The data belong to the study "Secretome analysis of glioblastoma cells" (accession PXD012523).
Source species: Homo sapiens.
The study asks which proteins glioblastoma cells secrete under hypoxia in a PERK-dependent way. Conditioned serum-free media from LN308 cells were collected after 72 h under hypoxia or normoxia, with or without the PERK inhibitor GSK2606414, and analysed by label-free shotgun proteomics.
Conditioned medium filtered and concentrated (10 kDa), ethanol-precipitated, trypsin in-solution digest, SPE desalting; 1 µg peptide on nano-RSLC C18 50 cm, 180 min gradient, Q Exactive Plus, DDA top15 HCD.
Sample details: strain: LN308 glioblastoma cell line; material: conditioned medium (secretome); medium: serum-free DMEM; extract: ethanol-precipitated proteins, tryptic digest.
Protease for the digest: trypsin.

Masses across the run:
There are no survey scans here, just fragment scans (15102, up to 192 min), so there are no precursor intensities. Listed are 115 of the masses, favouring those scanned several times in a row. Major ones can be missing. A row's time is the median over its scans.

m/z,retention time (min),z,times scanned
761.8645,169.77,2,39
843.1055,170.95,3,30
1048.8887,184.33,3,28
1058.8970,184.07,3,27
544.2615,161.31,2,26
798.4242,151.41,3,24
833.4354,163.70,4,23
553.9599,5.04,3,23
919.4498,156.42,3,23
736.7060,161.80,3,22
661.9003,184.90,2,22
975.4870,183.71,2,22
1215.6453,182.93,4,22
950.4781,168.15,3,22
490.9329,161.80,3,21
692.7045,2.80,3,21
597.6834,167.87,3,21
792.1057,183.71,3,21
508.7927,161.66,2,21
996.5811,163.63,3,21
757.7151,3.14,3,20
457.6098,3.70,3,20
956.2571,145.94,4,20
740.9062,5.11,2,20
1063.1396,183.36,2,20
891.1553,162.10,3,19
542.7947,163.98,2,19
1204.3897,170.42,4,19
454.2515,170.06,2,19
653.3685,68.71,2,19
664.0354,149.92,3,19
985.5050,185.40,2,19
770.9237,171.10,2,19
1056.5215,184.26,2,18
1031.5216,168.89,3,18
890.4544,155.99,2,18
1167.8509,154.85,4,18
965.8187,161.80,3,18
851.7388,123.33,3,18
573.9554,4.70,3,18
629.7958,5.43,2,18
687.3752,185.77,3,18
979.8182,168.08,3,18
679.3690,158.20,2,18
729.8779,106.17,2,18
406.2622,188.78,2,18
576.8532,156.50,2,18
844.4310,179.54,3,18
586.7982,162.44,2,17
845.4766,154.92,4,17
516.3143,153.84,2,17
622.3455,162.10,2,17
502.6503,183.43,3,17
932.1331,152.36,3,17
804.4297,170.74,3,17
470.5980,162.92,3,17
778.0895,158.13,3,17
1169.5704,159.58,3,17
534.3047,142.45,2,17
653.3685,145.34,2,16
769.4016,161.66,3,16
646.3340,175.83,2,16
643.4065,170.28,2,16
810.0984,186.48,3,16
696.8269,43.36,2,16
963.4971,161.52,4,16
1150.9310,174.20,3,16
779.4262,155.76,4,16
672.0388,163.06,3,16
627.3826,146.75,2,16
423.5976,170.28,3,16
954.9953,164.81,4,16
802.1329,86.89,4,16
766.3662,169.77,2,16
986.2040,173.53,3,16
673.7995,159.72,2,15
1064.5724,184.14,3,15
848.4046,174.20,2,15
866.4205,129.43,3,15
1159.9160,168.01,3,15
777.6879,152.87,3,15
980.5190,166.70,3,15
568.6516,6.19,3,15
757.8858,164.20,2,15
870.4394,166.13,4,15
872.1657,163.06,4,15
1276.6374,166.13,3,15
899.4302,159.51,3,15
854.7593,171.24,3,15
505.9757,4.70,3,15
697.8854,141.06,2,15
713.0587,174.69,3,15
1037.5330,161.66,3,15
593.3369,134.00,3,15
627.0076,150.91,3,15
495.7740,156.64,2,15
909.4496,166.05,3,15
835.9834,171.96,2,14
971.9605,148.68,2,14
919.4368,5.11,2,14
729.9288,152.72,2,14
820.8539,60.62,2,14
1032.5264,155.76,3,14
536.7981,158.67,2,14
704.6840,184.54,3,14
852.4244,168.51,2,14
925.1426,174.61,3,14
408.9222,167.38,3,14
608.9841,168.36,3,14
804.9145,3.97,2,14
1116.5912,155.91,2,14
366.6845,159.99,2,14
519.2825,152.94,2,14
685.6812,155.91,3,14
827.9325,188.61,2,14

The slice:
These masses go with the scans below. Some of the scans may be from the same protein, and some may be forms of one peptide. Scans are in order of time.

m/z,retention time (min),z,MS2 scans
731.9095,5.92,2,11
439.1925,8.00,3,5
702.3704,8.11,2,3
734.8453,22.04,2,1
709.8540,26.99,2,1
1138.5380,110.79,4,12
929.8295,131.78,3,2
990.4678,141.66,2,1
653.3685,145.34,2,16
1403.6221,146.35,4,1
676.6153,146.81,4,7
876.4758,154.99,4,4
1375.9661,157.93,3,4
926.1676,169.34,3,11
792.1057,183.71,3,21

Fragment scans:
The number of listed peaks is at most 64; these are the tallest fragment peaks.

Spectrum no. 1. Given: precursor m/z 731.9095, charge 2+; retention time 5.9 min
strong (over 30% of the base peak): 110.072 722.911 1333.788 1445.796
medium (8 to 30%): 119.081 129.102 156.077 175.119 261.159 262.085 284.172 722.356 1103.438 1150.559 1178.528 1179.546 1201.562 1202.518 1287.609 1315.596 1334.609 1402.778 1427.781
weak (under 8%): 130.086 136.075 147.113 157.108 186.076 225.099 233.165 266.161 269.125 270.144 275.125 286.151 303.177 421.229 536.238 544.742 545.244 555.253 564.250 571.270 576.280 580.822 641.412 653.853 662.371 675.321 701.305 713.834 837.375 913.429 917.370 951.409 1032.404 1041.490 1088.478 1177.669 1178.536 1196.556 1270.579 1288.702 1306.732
Top candidate: ERYSASKPLKGAR [firm, 99%]
Matched peaks: parent-H2O++ 722.91 | y1 175.12 | b2-NH3 269.13 | b2 286.15 | y11 1177.67 | Imm-Y 136.08 | b12 1288.70 | y6 641.41 | b10++ 580.82 | y1-H2O 157.11 | y3 303.18

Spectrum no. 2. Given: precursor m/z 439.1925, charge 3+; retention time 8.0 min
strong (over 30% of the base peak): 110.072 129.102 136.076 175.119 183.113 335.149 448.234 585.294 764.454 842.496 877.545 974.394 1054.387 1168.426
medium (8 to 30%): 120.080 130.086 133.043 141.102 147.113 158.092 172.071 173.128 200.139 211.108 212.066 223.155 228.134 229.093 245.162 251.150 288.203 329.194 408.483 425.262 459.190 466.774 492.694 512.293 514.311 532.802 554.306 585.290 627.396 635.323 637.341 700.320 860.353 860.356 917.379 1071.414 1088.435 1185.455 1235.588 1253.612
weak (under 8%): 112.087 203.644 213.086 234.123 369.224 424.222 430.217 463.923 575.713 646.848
Top candidate: LNNGGC(+57.02)DHIC(+57.02)R [firm, 99%]
Matched peaks: Imm-H 110.07 | y8 974.39 | y1 175.12 | y2 335.15 | y4 585.29 | y3 448.23 | y9-NH3 1071.41 | y9 1088.44 | y5 700.32 | y10-NH3 1185.46 | b2 228.13 | y6 860.35 | b2-NH3 211.11 | y7 917.38 | internal NGG 229.09 | Imm-C(cam) 133.04 | y7++ 459.19 | a2 200.14 | y1-NH3 158.09 | Imm-R-NH3 112.09

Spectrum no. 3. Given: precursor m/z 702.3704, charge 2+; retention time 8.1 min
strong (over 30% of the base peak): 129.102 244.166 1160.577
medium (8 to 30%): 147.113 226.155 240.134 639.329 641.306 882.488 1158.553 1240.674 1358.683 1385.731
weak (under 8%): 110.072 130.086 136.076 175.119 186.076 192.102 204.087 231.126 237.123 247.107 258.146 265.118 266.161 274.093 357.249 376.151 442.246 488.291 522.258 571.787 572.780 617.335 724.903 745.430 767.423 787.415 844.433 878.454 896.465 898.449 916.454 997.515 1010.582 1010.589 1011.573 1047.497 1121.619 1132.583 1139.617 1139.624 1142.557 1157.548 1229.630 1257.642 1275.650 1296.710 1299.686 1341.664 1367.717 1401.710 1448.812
Top candidate: YTEKHKEMLPK [firm, 99%]
Matched peaks: y2 244.17 | b9 1160.58 | y1-H2O 129.10 | y2-H2O 226.16 | y7 882.49 | y1 147.11 | y10 1240.67 | b5-H2O 641.31 | internal EK-H2O 240.13 | b10 1257.64 | y6 745.43 | a9 1132.58 | b8 1047.50 | Imm-Y 136.08 | a2 237.12 | b2-H2O 247.11 | y9 1139.62 | b9-H2O 1142.56 | y8 1010.58 | y1-NH3 130.09 | y3 357.25 | b3-H2O 376.15 | y5 617.34 | y9-H2O 1121.62 | b2 265.12 | internal KH 266.16 | a10 1229.63 | b4 522.26 | Imm-H 110.07 | b7 916.45 | y4 488.29 | b6 787.42 | b7-H2O 898.45 | internal EK 258.15 | b9-H2O++ 571.79

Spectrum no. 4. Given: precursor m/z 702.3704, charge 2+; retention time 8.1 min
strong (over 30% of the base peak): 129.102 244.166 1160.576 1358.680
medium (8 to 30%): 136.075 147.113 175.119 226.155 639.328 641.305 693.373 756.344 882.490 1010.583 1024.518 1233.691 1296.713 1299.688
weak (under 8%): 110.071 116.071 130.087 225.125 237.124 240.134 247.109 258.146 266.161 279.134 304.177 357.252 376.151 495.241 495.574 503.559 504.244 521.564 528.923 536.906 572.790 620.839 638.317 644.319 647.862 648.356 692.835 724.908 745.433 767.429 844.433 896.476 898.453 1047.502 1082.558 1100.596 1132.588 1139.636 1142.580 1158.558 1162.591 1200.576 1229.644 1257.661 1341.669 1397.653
The same precursor as scan 3 and at about the same time. Shared peaks include that scan's b9, y1, y2, y3, y6, y7, y8 and y9.
Top candidate: YTEKHKEMLPK [firm, 99%]
Matched peaks: y2 244.17 | y1-H2O 129.10 | b9 1160.58 | y2-H2O 226.16 | y1 147.11 | y8 1010.58 | y7 882.49 | parent-H2O++ 693.37 | b5-H2O 641.31 | Imm-Y 136.08 | internal EK-H2O 240.13 | y1-NH3 130.09 | y6 745.43 | b9-H2O 1142.58 | b8 1047.50 | b4-H2O 504.24 | b2-H2O 247.11 | a2 237.12 | y9 1139.64 | Imm-H 110.07 | a9 1132.59 | internal KH 266.16 | y10++ 620.84 | y3 357.25 | b7-H2O 898.45 | b3-H2O 376.15 | internal EK 258.15

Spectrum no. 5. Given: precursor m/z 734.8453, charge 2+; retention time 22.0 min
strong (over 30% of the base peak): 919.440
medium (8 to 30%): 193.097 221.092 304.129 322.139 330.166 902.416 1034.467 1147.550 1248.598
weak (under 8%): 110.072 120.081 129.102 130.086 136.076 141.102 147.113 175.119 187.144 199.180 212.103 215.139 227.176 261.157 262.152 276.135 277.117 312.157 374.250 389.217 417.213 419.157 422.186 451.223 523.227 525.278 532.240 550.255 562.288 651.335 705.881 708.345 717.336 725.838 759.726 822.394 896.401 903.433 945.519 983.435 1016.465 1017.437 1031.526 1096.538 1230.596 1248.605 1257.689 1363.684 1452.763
Top candidate: GYTLDPNGKTC(+57.02)SR [firm, 99%]
Matched peaks: y8 919.44 | y9 1034.47 | b3 322.14 | b2 221.09 | y11 1248.60 | a2 193.10 | internal TLD 330.17 | b3-H2O 304.13 | y8-NH3 902.42 | y10 1147.55 | y6 708.35 | y4 523.23 | y1 175.12 | internal TL-CO 187.14 | b5-H2O 532.24 | internal TL 215.14 | b4-H2O 417.21 | y7 822.39 | Imm-Y 136.08 | parent-H2O++ 725.84 | b5 550.26 | y9-NH3 1017.44 | y3 422.19 | y11-H2O 1230.60 | internal PN 212.10 | y8-H2O++ 451.22 | y2 262.15 | internal TLD-H2O 312.16 | y9-H2O 1016.47

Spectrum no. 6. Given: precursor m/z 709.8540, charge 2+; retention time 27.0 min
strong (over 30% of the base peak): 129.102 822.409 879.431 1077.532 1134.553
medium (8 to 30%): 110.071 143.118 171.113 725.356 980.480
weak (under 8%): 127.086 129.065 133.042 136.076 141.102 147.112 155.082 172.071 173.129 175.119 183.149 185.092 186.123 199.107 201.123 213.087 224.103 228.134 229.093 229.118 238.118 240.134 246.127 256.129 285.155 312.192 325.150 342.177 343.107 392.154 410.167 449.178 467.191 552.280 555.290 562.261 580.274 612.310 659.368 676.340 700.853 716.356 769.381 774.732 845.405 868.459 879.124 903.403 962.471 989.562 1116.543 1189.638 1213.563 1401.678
Top candidate: GLNGPTGPP(+15.99)GP(+15.99)P(+15.99)GPR [speculative, 35%]; GLNGPTGPP(+15.99)GPP(+15.99)GP(+15.99)R [speculative, 35%]
Matched peaks (first sequence): y8 822.41 | y11 1077.53 | y9 879.43 | y12 1134.55 | y7 725.36 | a2 143.12 | y10 980.48 | b2 171.11 | y1 175.12 | b4 342.18 | y5 555.29 | y6 612.31 | b7-NH3 580.27 | internal GP 155.08 | internal PT 199.11 | internal NG 172.07 | internal GP-CO 127.09 | parent-H2O++ 700.85 | y12-H2O 1116.54 | internal LN 228.13 | internal GPT 256.13 | b3 285.16 | b4-NH3 325.15 | internal GPT-H2O 238.12 | b8-H2O 676.34 | y10-H2O 962.47

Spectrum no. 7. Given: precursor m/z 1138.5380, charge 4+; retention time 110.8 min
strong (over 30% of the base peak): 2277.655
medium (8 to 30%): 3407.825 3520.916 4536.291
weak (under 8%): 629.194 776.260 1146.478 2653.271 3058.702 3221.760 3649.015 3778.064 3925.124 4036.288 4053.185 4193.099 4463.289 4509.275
Top candidate: NRQC(+57.02)GGELGEFTGYIESPNYPGNYPAGVEC(+57.02)IWNINPPPKR [tentative, 60%]
Matched peaks: y23 2653.27

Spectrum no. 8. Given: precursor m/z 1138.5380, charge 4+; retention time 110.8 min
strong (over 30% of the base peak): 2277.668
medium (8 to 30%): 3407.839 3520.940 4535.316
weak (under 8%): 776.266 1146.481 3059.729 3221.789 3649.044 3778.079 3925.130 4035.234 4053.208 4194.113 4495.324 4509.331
Top candidate: NRQC(+57.02)GGELGEFTGYIESPNYPGNYPAGVEC(+57.02)IWNINPPPKR [tentative, 60%]
Matched peaks: nothing assigned

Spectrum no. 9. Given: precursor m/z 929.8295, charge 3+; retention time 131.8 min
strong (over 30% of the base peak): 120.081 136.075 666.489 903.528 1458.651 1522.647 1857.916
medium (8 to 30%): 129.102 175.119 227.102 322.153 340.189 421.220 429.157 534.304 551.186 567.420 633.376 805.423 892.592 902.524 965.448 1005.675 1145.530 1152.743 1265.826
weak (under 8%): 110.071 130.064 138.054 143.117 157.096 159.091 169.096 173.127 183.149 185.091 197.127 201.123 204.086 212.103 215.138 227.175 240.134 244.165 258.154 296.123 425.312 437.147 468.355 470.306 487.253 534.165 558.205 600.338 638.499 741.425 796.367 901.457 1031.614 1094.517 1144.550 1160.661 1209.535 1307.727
Top candidate: KILIVVPEIFLPSEDEC(+57.02)GDVLVM(+15.99)R [firm, 99%]
Matched peaks: y13 1522.65 | Imm-F 120.08 | y13-CH4SO 1458.65 | b6 666.49 | b9 1005.68 | b10 1152.74 | b11 1265.83 | b8 892.59 | y4 534.30 | y7 805.42 | b5 567.42 | y8 965.45 | y1 175.12 | y2 322.15 | internal PE 227.10 | y5 633.38 | y3 421.22 | y10-CH4SO 1145.53 | internal PEI 340.19 | internal PEIFL 600.34 | internal PS 185.09 | internal PEIF 487.25 | y10 1209.54 | y7-CH4SO 741.43 | y9 1094.52 | y8-CH4SO 901.46 | internal IL 227.18 | b4 468.36 | y4-CH4SO 470.31 | internal PS-CO 157.10 | y2-CH4SO 258.15 | internal LIVV 425.31 | internal PSEDE 558.21 | a6 638.50 | internal VP 197.13

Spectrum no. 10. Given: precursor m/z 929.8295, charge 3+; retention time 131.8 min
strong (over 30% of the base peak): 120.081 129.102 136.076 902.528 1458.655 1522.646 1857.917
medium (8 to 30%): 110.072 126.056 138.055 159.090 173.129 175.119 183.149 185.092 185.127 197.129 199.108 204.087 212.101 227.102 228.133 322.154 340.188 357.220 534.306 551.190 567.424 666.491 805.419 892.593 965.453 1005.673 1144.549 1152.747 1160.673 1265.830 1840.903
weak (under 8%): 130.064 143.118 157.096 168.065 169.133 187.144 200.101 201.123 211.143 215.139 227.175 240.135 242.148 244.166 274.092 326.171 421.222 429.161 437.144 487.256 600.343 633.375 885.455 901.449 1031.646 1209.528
Same precursor as scan 9 and at about the same time. Shared peaks include that scan's y2, y3, y4, y5, y7, y8, y10 and y13.
Top candidate: KILIVVPEIFLPSEDEC(+57.02)GDVLVM(+15.99)R [firm, 99%]
Matched peaks: y13 1522.65 | Imm-F 120.08 | y13-CH4SO 1458.66 | b6 666.49 | b9 1005.67 | b10 1152.75 | b11 1265.83 | y1 175.12 | b8 892.59 | y8 965.45 | y7 805.42 | internal PEI 340.19 | y4 534.31 | y2 322.15 | b5 567.42 | internal PSED 429.16 | y3 421.22 | y5 633.38 | internal PEIFL 600.34 | internal PEIF 487.26 | b3-H2O++ 169.13 | y10 1209.53 | y8-CH4SO 901.45 | internal VPE 326.17

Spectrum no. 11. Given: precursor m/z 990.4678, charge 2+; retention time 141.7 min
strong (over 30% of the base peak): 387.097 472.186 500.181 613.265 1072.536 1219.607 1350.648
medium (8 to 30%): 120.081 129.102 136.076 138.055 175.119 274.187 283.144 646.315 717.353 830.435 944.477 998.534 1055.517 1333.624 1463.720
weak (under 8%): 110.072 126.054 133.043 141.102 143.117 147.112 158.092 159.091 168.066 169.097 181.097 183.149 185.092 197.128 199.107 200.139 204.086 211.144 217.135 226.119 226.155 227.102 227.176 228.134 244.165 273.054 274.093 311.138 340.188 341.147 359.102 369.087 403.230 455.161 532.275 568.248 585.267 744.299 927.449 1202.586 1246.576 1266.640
Top candidate: C(+57.02)ENLIMFQNLANEEVR [firm, 99%]
Matched peaks: y11 1350.65 | b4-NH3 500.18 | b3-NH3 387.10 | y10 1219.61 | b5-NH3 613.27 | y9 1072.54 | y8 944.48 | Imm-F 120.08 | y6 717.35 | y12 1463.72 | y1 175.12 | y5 646.32 | y7 830.44 | y9-NH3 1055.52 | y2 274.19 | y11-NH3 1333.62 | b6-NH3 744.30 | internal NL-CO 200.14 | y10-NH3 1202.59 | y4 532.28 | y3 403.23 | internal NL 228.13 | a1 133.04 | y1-NH3 158.09 | internal LI 227.18 | y8-NH3 927.45

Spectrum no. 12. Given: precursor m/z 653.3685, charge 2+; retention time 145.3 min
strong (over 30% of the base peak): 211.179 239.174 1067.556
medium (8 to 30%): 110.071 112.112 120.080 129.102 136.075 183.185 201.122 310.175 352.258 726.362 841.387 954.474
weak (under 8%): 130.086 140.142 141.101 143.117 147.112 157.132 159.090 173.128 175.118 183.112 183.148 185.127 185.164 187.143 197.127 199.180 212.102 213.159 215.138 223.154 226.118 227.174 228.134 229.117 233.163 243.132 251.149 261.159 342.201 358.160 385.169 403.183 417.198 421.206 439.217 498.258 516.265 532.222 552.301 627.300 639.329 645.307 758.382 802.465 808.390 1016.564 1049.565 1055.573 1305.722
Top candidate: (+26.02)-IVLLDSSLEYK [fair, 80%]
Matched peaks: a2 211.18 | y9 1067.56 | b2 239.17 | y8 954.47 | y1-H2O 129.10 | y7 841.39 | b3 352.26 | internal SL 201.12 | y6 726.36 | y2 310.18 | Imm-Y 136.08 | a1 112.11 | y1 147.11 | parent 1305.72 | y3 439.22 | y1-NH3 130.09 | y3-H2O 421.21 | internal LD 229.12 | y4 552.30 | internal LE 243.13 | internal LL-CO 199.18 | internal LE-CO 215.14 | internal LDSS 403.18 | internal LL 227.17 | internal SL-CO 173.13 | y5 639.33 | internal SSLE 417.20 | internal SL-H2O 183.11 | internal VL-CO 185.16 | internal VL 213.16 | internal LLD 342.20

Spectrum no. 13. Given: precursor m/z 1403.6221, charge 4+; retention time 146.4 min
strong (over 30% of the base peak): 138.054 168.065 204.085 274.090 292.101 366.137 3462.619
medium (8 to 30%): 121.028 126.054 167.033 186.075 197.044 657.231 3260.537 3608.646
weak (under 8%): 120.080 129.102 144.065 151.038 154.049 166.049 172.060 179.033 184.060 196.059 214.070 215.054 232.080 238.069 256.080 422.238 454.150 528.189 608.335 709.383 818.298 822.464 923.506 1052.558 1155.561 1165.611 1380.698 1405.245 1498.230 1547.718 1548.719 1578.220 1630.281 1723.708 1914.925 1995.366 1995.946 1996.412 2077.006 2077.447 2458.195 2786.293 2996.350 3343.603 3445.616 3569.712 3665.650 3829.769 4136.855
Top candidate: not identified

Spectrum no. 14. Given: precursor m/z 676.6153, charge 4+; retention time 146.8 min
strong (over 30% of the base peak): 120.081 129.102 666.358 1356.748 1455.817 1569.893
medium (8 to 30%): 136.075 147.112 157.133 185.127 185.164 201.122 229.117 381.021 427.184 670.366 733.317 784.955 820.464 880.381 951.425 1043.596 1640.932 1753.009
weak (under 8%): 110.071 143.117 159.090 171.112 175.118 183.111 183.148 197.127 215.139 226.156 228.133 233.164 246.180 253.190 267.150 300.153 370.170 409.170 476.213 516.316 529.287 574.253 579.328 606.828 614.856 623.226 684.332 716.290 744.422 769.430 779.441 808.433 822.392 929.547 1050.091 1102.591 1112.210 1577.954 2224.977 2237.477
Top candidate: (+57.02)-GPGTSFEFALAIVEALNGKEVAAQVK [fair, 70%]
Matched peaks: Imm-F 120.08 | y14 1455.82 | y1-H2O 129.10 | y13 1356.75 | b9 951.43 | y15++ 784.96 | internal AL-CO 157.13 | internal AL 185.13 | y1 147.11 | b8 880.38 | y17 1753.01 | internal VE-CO 201.12 | internal VE 229.12 | y10 1043.60 | b7 733.32 | y13-NH3++ 670.37 | y16++ 820.46 | internal VEA 300.15 | y2 246.18 | y7 744.42 | y5 516.32 | internal VA 171.11 | b4 370.17 | internal VA-CO 143.12 | y9 929.55 | internal LN 228.13

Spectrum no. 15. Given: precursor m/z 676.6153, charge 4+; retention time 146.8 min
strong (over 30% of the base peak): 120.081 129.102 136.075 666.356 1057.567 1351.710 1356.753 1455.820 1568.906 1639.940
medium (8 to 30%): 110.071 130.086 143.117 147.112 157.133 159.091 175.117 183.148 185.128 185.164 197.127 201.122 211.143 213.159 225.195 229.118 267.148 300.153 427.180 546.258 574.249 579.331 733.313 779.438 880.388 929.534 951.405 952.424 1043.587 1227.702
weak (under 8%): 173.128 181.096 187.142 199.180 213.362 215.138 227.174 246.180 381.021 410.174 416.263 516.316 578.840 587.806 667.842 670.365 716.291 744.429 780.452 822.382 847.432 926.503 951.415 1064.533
Top candidate: (+57.02)-GPGTSFEFALAIVEALNGKEVAAQVK [fair, 70%]
Matched peaks: Imm-F 120.08 | y14 1455.82 | y1-H2O 129.10 | y15 1568.91 | y13 1356.75 | y16 1639.94 | y12 1227.70 | internal AL 185.13 | internal VE-CO 201.12 | b7 733.31 | internal AL-CO 157.13 | internal IV 213.16 | y9 929.53 | y1 147.11 | internal IV-CO 185.16 | y10 1043.59 | internal VE 229.12 | y1-NH3 130.09 | b8 880.39 | b9 13C 952.42 | internal VEA 300.15 | y2 246.18 | b9 951.42 | y13-NH3++ 670.37 | y5 516.32 | y11++ 578.84 | y7 744.43

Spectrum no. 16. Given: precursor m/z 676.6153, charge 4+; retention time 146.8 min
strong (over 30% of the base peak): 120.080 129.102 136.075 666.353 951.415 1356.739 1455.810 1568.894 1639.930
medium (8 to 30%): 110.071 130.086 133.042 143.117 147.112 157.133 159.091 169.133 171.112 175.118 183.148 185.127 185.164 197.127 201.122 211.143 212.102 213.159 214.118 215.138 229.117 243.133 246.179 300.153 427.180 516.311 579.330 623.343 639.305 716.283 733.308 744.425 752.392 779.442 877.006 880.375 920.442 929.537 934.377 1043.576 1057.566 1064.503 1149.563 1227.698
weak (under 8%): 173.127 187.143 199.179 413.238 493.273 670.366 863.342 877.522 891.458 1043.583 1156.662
Top candidate: (+57.02)-GPGTSFEFALAIVEALNGKEVAAQVK [tentative, 55%]; GPGTSFE(+57.02)FALAIVEALNGKEVAAQVK [speculative, 5%]
Matched peaks (first sequence): Imm-F 120.08 | y14 1455.81 | y15 1568.89 | y16 1639.93 | y13 1356.74 | b9 951.42 | y1-H2O 129.10 | y12 1227.70 | internal AL 185.13 | internal AL-CO 157.13 | b7 733.31 | internal IV-CO 185.16 | internal VE-CO 201.12 | b10 1064.50 | b8 880.38 | y1 147.11 | internal VE 229.12 | y9 929.54 | internal VEA 300.15 | y7 744.43 | internal IV 213.16 | y2 246.18 | internal VA-CO 143.12 | b2 212.10 | y17++ 877.01 | y1-NH3 130.09 | y5 516.31 | internal VA 171.11 | internal AIVE 413.24 | y13-NH3++ 670.37 | y11 1156.66 | y10 1043.58

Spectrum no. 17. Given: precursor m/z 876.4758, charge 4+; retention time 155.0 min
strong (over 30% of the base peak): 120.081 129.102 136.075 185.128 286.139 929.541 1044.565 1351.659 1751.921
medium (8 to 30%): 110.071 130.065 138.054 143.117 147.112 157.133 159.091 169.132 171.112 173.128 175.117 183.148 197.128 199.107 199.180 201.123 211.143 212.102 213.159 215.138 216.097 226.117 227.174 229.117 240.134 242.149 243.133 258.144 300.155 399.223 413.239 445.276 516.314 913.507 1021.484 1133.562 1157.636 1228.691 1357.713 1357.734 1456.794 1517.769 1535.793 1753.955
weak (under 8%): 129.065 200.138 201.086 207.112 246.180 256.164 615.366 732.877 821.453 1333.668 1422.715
Top candidate: DGLILTSRGPGTSFEFALAIVEALN(+0.98)GKEVAAQVK [good, 90%]
Matched peaks: b3 286.14 | Imm-F 120.08 | y1-H2O 129.10 | y10 1044.57 | y9 929.54 | internal AL 185.13 | y14 1456.79 | a3 258.14 | b4 399.22 | y13 1357.73 | y12 1228.69 | y1 147.11 | internal LT-H2O 197.13 | internal VE 229.12 | internal LI-CO 199.18 | internal VE-CO 201.12 | internal AL-CO 157.13 | internal VAA 242.15 | y5 516.31 | internal GPG 212.10 | internal GL-CO 143.12 | internal IV 213.16 | internal VEA 300.16 | internal AIVE 413.24 | y4 445.28 | b9 913.51 | internal LT 215.14 | internal LI 227.17 | internal GL 171.11 | internal ALA 256.16 | internal EA 201.09 | y2 246.18

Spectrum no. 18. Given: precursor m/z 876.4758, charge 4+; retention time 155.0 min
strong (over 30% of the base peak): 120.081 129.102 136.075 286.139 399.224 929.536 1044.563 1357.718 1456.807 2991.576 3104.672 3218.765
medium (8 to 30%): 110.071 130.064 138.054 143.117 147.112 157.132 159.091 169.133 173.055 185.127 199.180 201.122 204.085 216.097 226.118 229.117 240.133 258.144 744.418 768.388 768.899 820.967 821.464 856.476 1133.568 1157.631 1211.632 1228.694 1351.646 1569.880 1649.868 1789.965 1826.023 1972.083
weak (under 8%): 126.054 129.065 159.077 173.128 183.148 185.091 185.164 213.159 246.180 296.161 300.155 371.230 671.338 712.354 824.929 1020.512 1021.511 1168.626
Same precursor as scan 17 and at about the same time. Shared peaks include that scan's b4, y1, y2, y9, y10, y12, y13 and y14.
Top candidate: DGLILTSRGPGTSFEFALAIVEALN(+0.98)GKEVAAQVK [firm, 99%]
Matched peaks: b3 286.14 | y30 3104.67 | Imm-F 120.08 | y10 1044.56 | y29 2991.58 | y13 1357.72 | y1-H2O 129.10 | y9 929.54 | y14 1456.81 | b4 399.22 | a3 258.14 | y15 1569.88 | y12 1228.69 | y16++ 13C 821.46 | y16++ 820.97 | y11 1157.63 | y19 1972.08 | internal AL 185.13 | b8 856.48 | y7 744.42 | y1 147.11 | internal VE-CO 201.12 | b2 173.06 | internal AL-CO 157.13 | internal VE 229.12 | internal VEA 300.16 | internal IV-CO 185.16 | a4 371.23 | y2 246.18 | b12 1168.63 | internal IV 213.16 | internal GT 159.08

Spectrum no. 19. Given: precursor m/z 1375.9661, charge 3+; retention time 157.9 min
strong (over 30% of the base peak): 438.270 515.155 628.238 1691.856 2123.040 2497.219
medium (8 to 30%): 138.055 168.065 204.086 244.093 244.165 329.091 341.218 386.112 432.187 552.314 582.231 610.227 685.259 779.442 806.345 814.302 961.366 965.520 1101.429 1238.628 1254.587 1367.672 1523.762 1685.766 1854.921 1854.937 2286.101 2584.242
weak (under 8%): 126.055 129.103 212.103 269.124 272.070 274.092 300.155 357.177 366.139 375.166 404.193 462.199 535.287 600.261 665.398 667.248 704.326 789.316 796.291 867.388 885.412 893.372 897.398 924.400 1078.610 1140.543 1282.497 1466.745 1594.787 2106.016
Top candidate: QC(+57.02)GGELGEFTGYIESPNYPGNYPAGVEC(+57.02)IWNINPPPK at M+1 [good, 95%]; Q(+0.98)C(+57.02)GGELGEFTGYIESPNYPGNYPAGVEC(+57.02)IWNINPPPK [speculative, 5%]
Matched peaks (first sequence): y19 2123.04 | y15 1691.86 | y4 438.27 | b5-NH3 515.16 | b6-NH3 628.24 | y22 2497.22 | y5 552.31 | y3 341.22 | b8-NH3 814.30 | y8 965.52 | y11 1367.67 | b7-NH3 685.26 | y23 2584.24 | internal GGE 244.09 | b4-NH3 386.11 | y20 2286.10 | y13 1523.76 | y10 1238.63 | internal NYPG 432.19 | b3-NH3 329.09 | y7 779.44 | y16 1854.92 | b9-NH3 961.37 | y2 244.17 | internal GGEL 357.18 | internal PGN 269.12 | y5-NH3 535.29 | internal PN 212.10 | y19-NH3 2106.02 | internal GEL 300.16 | internal PNY 375.17 | y6 665.40 | b12-NH3 1282.50 | y14 1594.79 | internal SPNY 462.20 | y9 1078.61 | y12 1466.75 | b2-NH3 272.07 | y1-H2O 129.10

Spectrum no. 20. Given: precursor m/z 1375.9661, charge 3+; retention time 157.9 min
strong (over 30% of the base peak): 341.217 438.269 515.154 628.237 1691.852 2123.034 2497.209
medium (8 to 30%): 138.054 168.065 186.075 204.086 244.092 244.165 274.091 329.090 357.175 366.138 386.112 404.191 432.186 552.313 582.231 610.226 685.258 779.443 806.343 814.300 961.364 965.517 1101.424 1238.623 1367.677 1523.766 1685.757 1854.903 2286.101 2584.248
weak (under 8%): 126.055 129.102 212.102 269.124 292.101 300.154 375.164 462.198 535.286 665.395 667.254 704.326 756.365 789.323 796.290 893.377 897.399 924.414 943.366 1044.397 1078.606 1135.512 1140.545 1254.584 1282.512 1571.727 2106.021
Top candidate: QC(+57.02)GGELGEFTGYIESPNYPGNYPAGVEC(+57.02)IWNINPPPK at M+1 [good, 85%]
Matched peaks: y19 2123.03 | y4 438.27 | y15 1691.85 | b5-NH3 515.15 | b6-NH3 628.24 | y22 2497.21 | y3 341.22 | y5 552.31 | b8-NH3 814.30 | y11 1367.68 | b7-NH3 685.26 | internal GGE 244.09 | y8 965.52 | y20 2286.10 | y23 2584.25 | internal NYPG 432.19 | b4-NH3 386.11 | b3-NH3 329.09 | y13 1523.77 | y10 1238.62 | y2 244.17 | y7 779.44 | b9-NH3 961.36 | y16 1854.90 | internal GGEL 357.18 | internal PGN 269.12 | y5-NH3 535.29 | internal GEL 300.15 | y19-NH3 2106.02 | internal SPNY 462.20 | y1-H2O 129.10 | internal PN 212.10 | internal PNY 375.16 | y9 1078.61 | y6 665.40 | b12-NH3 1282.51

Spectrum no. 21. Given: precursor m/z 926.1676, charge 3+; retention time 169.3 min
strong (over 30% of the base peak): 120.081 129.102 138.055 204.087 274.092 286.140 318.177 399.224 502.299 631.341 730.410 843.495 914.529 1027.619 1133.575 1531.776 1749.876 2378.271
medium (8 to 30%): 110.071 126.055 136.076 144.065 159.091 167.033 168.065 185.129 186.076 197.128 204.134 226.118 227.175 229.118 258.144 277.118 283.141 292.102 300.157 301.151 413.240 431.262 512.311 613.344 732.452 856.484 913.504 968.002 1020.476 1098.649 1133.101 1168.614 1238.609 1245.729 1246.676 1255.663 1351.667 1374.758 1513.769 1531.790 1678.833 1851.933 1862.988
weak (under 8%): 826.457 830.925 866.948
Relative to scan 17, this peptide measures about 726.39 Da lighter. The peaks in common include scan 17's b3, b4 and b9. Moved by the same mass: scan 17's y10 to 318.18 (y3 here), y12 to 502.30 (y5 here), y13 to 631.34 (y6 here), y14 to 730.41 (y7 here).
Top candidate: DGLILTSRGPGTSFEFALAIVEALNGK [firm, 99%]
Matched peaks: b3 286.14 | y9 914.53 | y8 843.50 | y7 730.41 | Imm-F 120.08 | y23 2378.27 | b4 399.22 | y3 318.18 | y6 631.34 | b17 1749.88 | y10 1027.62 | y5 502.30 | b15 1531.78 | y1-H2O 129.10 | b16 1678.83 | y11 1098.65 | b8 856.48 | y4 431.26 | internal VEA 300.16 | y22++ 1133.10 | a3 258.14 | y2 204.13 | internal AL 185.13 | b15-H2O 1513.77 | b9 913.50 | y8-H2O++ 413.24 | y3-NH3 301.15 | b13 1255.66 | b5 512.31 | y12 1245.73 | b18 1862.99 | internal VE 229.12 | y13 1374.76 | internal LI 227.18 | internal FE 277.12 | y8-NH3 826.46 | b16-H2O++ 830.93

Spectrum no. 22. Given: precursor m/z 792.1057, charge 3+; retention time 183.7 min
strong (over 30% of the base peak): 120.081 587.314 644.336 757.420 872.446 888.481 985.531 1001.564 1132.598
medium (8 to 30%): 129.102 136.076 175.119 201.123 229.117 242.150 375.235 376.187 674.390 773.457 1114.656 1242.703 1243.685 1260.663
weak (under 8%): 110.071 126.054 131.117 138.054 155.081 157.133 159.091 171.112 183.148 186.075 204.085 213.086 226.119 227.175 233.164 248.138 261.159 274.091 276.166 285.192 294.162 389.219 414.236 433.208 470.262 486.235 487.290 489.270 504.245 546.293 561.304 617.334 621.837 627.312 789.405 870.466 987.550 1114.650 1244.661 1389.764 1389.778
Top candidate: (+57.02)-VKEFIVDILQFLDIGPDVTR [tentative, 55%]; VK(+57.02)EFIVDILQFLDIGPDVTR [speculative, 15%]
Matched peaks (first sequence): y6 644.34 | y8 872.45 | b7 888.48 | b8 1001.56 | y7 757.42 | Imm-F 120.08 | y5 587.31 | y10 1132.60 | y9 985.53 | a1 129.10 | internal LQ 242.15 | y3 375.24 | b6 773.46 | y11 1260.66 | b10 1242.70 | internal VT 201.12 | b5 674.39 | y1 175.12 | internal FLD 376.19 | internal DI 229.12 | internal FI-CO 233.16 | b9 1114.65 | b2 285.19 | y2 276.17 | b11 1389.78 | y5++ 294.16 | internal QFLD 504.25 | internal LQF 389.22 | b4 561.30 | internal FI 261.16 | b3 414.24 | internal EFIV 489.27 | b7-H2O 870.47 | y6-NH3 627.31 | internal DILQ 470.26 | internal IL 227.18 | internal IG 171.11 | internal PD 213.09 | internal GP 155.08

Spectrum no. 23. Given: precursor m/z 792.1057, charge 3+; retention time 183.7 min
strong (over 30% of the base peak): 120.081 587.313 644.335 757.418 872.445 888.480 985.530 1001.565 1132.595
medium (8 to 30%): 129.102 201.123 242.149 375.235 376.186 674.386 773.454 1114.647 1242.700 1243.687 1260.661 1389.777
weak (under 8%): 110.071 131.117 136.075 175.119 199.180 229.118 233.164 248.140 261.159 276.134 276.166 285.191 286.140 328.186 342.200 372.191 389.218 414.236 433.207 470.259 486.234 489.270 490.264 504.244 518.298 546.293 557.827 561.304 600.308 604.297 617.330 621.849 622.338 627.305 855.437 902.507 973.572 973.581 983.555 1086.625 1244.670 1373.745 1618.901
Top candidate: (+57.02)-VKEFIVDILQFLDIGPDVTR [tentative, 40%]; VK(+57.02)EFIVDILQFLDIGPDVTR [speculative, 30%]
Matched peaks (first sequence): y6 644.34 | y8 872.45 | b8 1001.57 | b7 888.48 | y7 757.42 | y5 587.31 | y9 985.53 | y10 1132.60 | Imm-F 120.08 | a1 129.10 | y3 375.24 | internal LQ 242.15 | b9 1114.65 | b6 773.45 | y11 1260.66 | b5 674.39 | internal FLD 376.19 | b11 1389.78 | b10 1242.70 | internal VT 201.12 | internal DI 229.12 | y1 175.12 | b2 285.19 | y2 276.17 | internal FI-CO 233.16 | a8 973.57 | internal FI 261.16 | y6-NH3 627.31 | b4 561.30 | internal QFLD 504.24 | b3 414.24 | b9++ 557.83 | y12 1373.75 | y4 490.26 | internal IVD 328.19 | internal QF-CO 248.14 | internal DILQ 470.26 | internal KEFI 518.30 | internal QF 276.13 | internal DIL 342.20 | internal LQF 389.22 | b8-H2O 983.56 | internal DIG 286.14 | internal EFIV 489.27

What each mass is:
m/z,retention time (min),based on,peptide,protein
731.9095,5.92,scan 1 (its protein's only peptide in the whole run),ERYSASKPLKGAR,AHCY (rests on one peptide)
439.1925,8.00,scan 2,LNNGGC(+57.02)DHIC(+57.02)R,SCUBE3
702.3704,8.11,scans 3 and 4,YTEKHKEMLPK,SCUBE3
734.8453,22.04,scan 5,GYTLDPNGKTC(+57.02)SR,MATN2
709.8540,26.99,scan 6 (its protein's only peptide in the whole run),GLNGPTGPP(+15.99)GP(+15.99)P(+15.99)GPR (only a guess),"COL10A1, if the peptide is right (rests on one peptide)"
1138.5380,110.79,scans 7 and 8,NRQC(+57.02)GGELGEFTGYIESPNYPGNYPAGVEC(+57.02)IWNINPPPKR (uncertain),"SCUBE3, if the peptide is right"
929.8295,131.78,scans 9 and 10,KILIVVPEIFLPSEDEC(+57.02)GDVLVM(+15.99)R,SCUBE3
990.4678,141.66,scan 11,C(+57.02)ENLIMFQNLANEEVR,MATN2
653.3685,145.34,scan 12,(+26.02)-IVLLDSSLEYK (uncertain),"CCT3, if the peptide is right"
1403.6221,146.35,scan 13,unlabelled,-
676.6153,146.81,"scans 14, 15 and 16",(+57.02)-GPGTSFEFALAIVEALNGKEVAAQVK (uncertain),"PARK7, if the peptide is right"
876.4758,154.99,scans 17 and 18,DGLILTSRGPGTSFEFALAIVEALN(+0.98)GKEVAAQVK,PARK7
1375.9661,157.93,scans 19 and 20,QC(+57.02)GGELGEFTGYIESPNYPGNYPAGVEC(+57.02)IWNINPPPK at M+1,SCUBE3
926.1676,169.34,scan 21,DGLILTSRGPGTSFEFALAIVEALNGK,PARK7
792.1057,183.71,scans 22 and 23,(+57.02)-VKEFIVDILQFLDIGPDVTR (uncertain),"MATN2, if the peptide is right"

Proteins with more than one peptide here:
- Scans 2, 3, 4, 9, 10, 19 and 20: 4 peptides of Signal peptide, CUB and EGF-like domain-containing protein 3 (SCUBE3, Q8IX30). These scans cover residues 283-293, 803-839, 841-864 and 965-975 of its 993 residues. Scans 7 and 8 may belong here too.
- Scans 5 and 11: 2 peptides of Matrilin-2 (MATN2, O00339). These scans cover residues 431-443 and 918-933 of its 956 residues. Scans 22 and 23 may belong here too.
- Scans 17, 18 and 21: 2 peptides of Parkinson disease protein 7 (PARK7, Q99497). These scans cover residues 149-182 of its 189 residues. Scans 14, 15 and 16 may belong here too.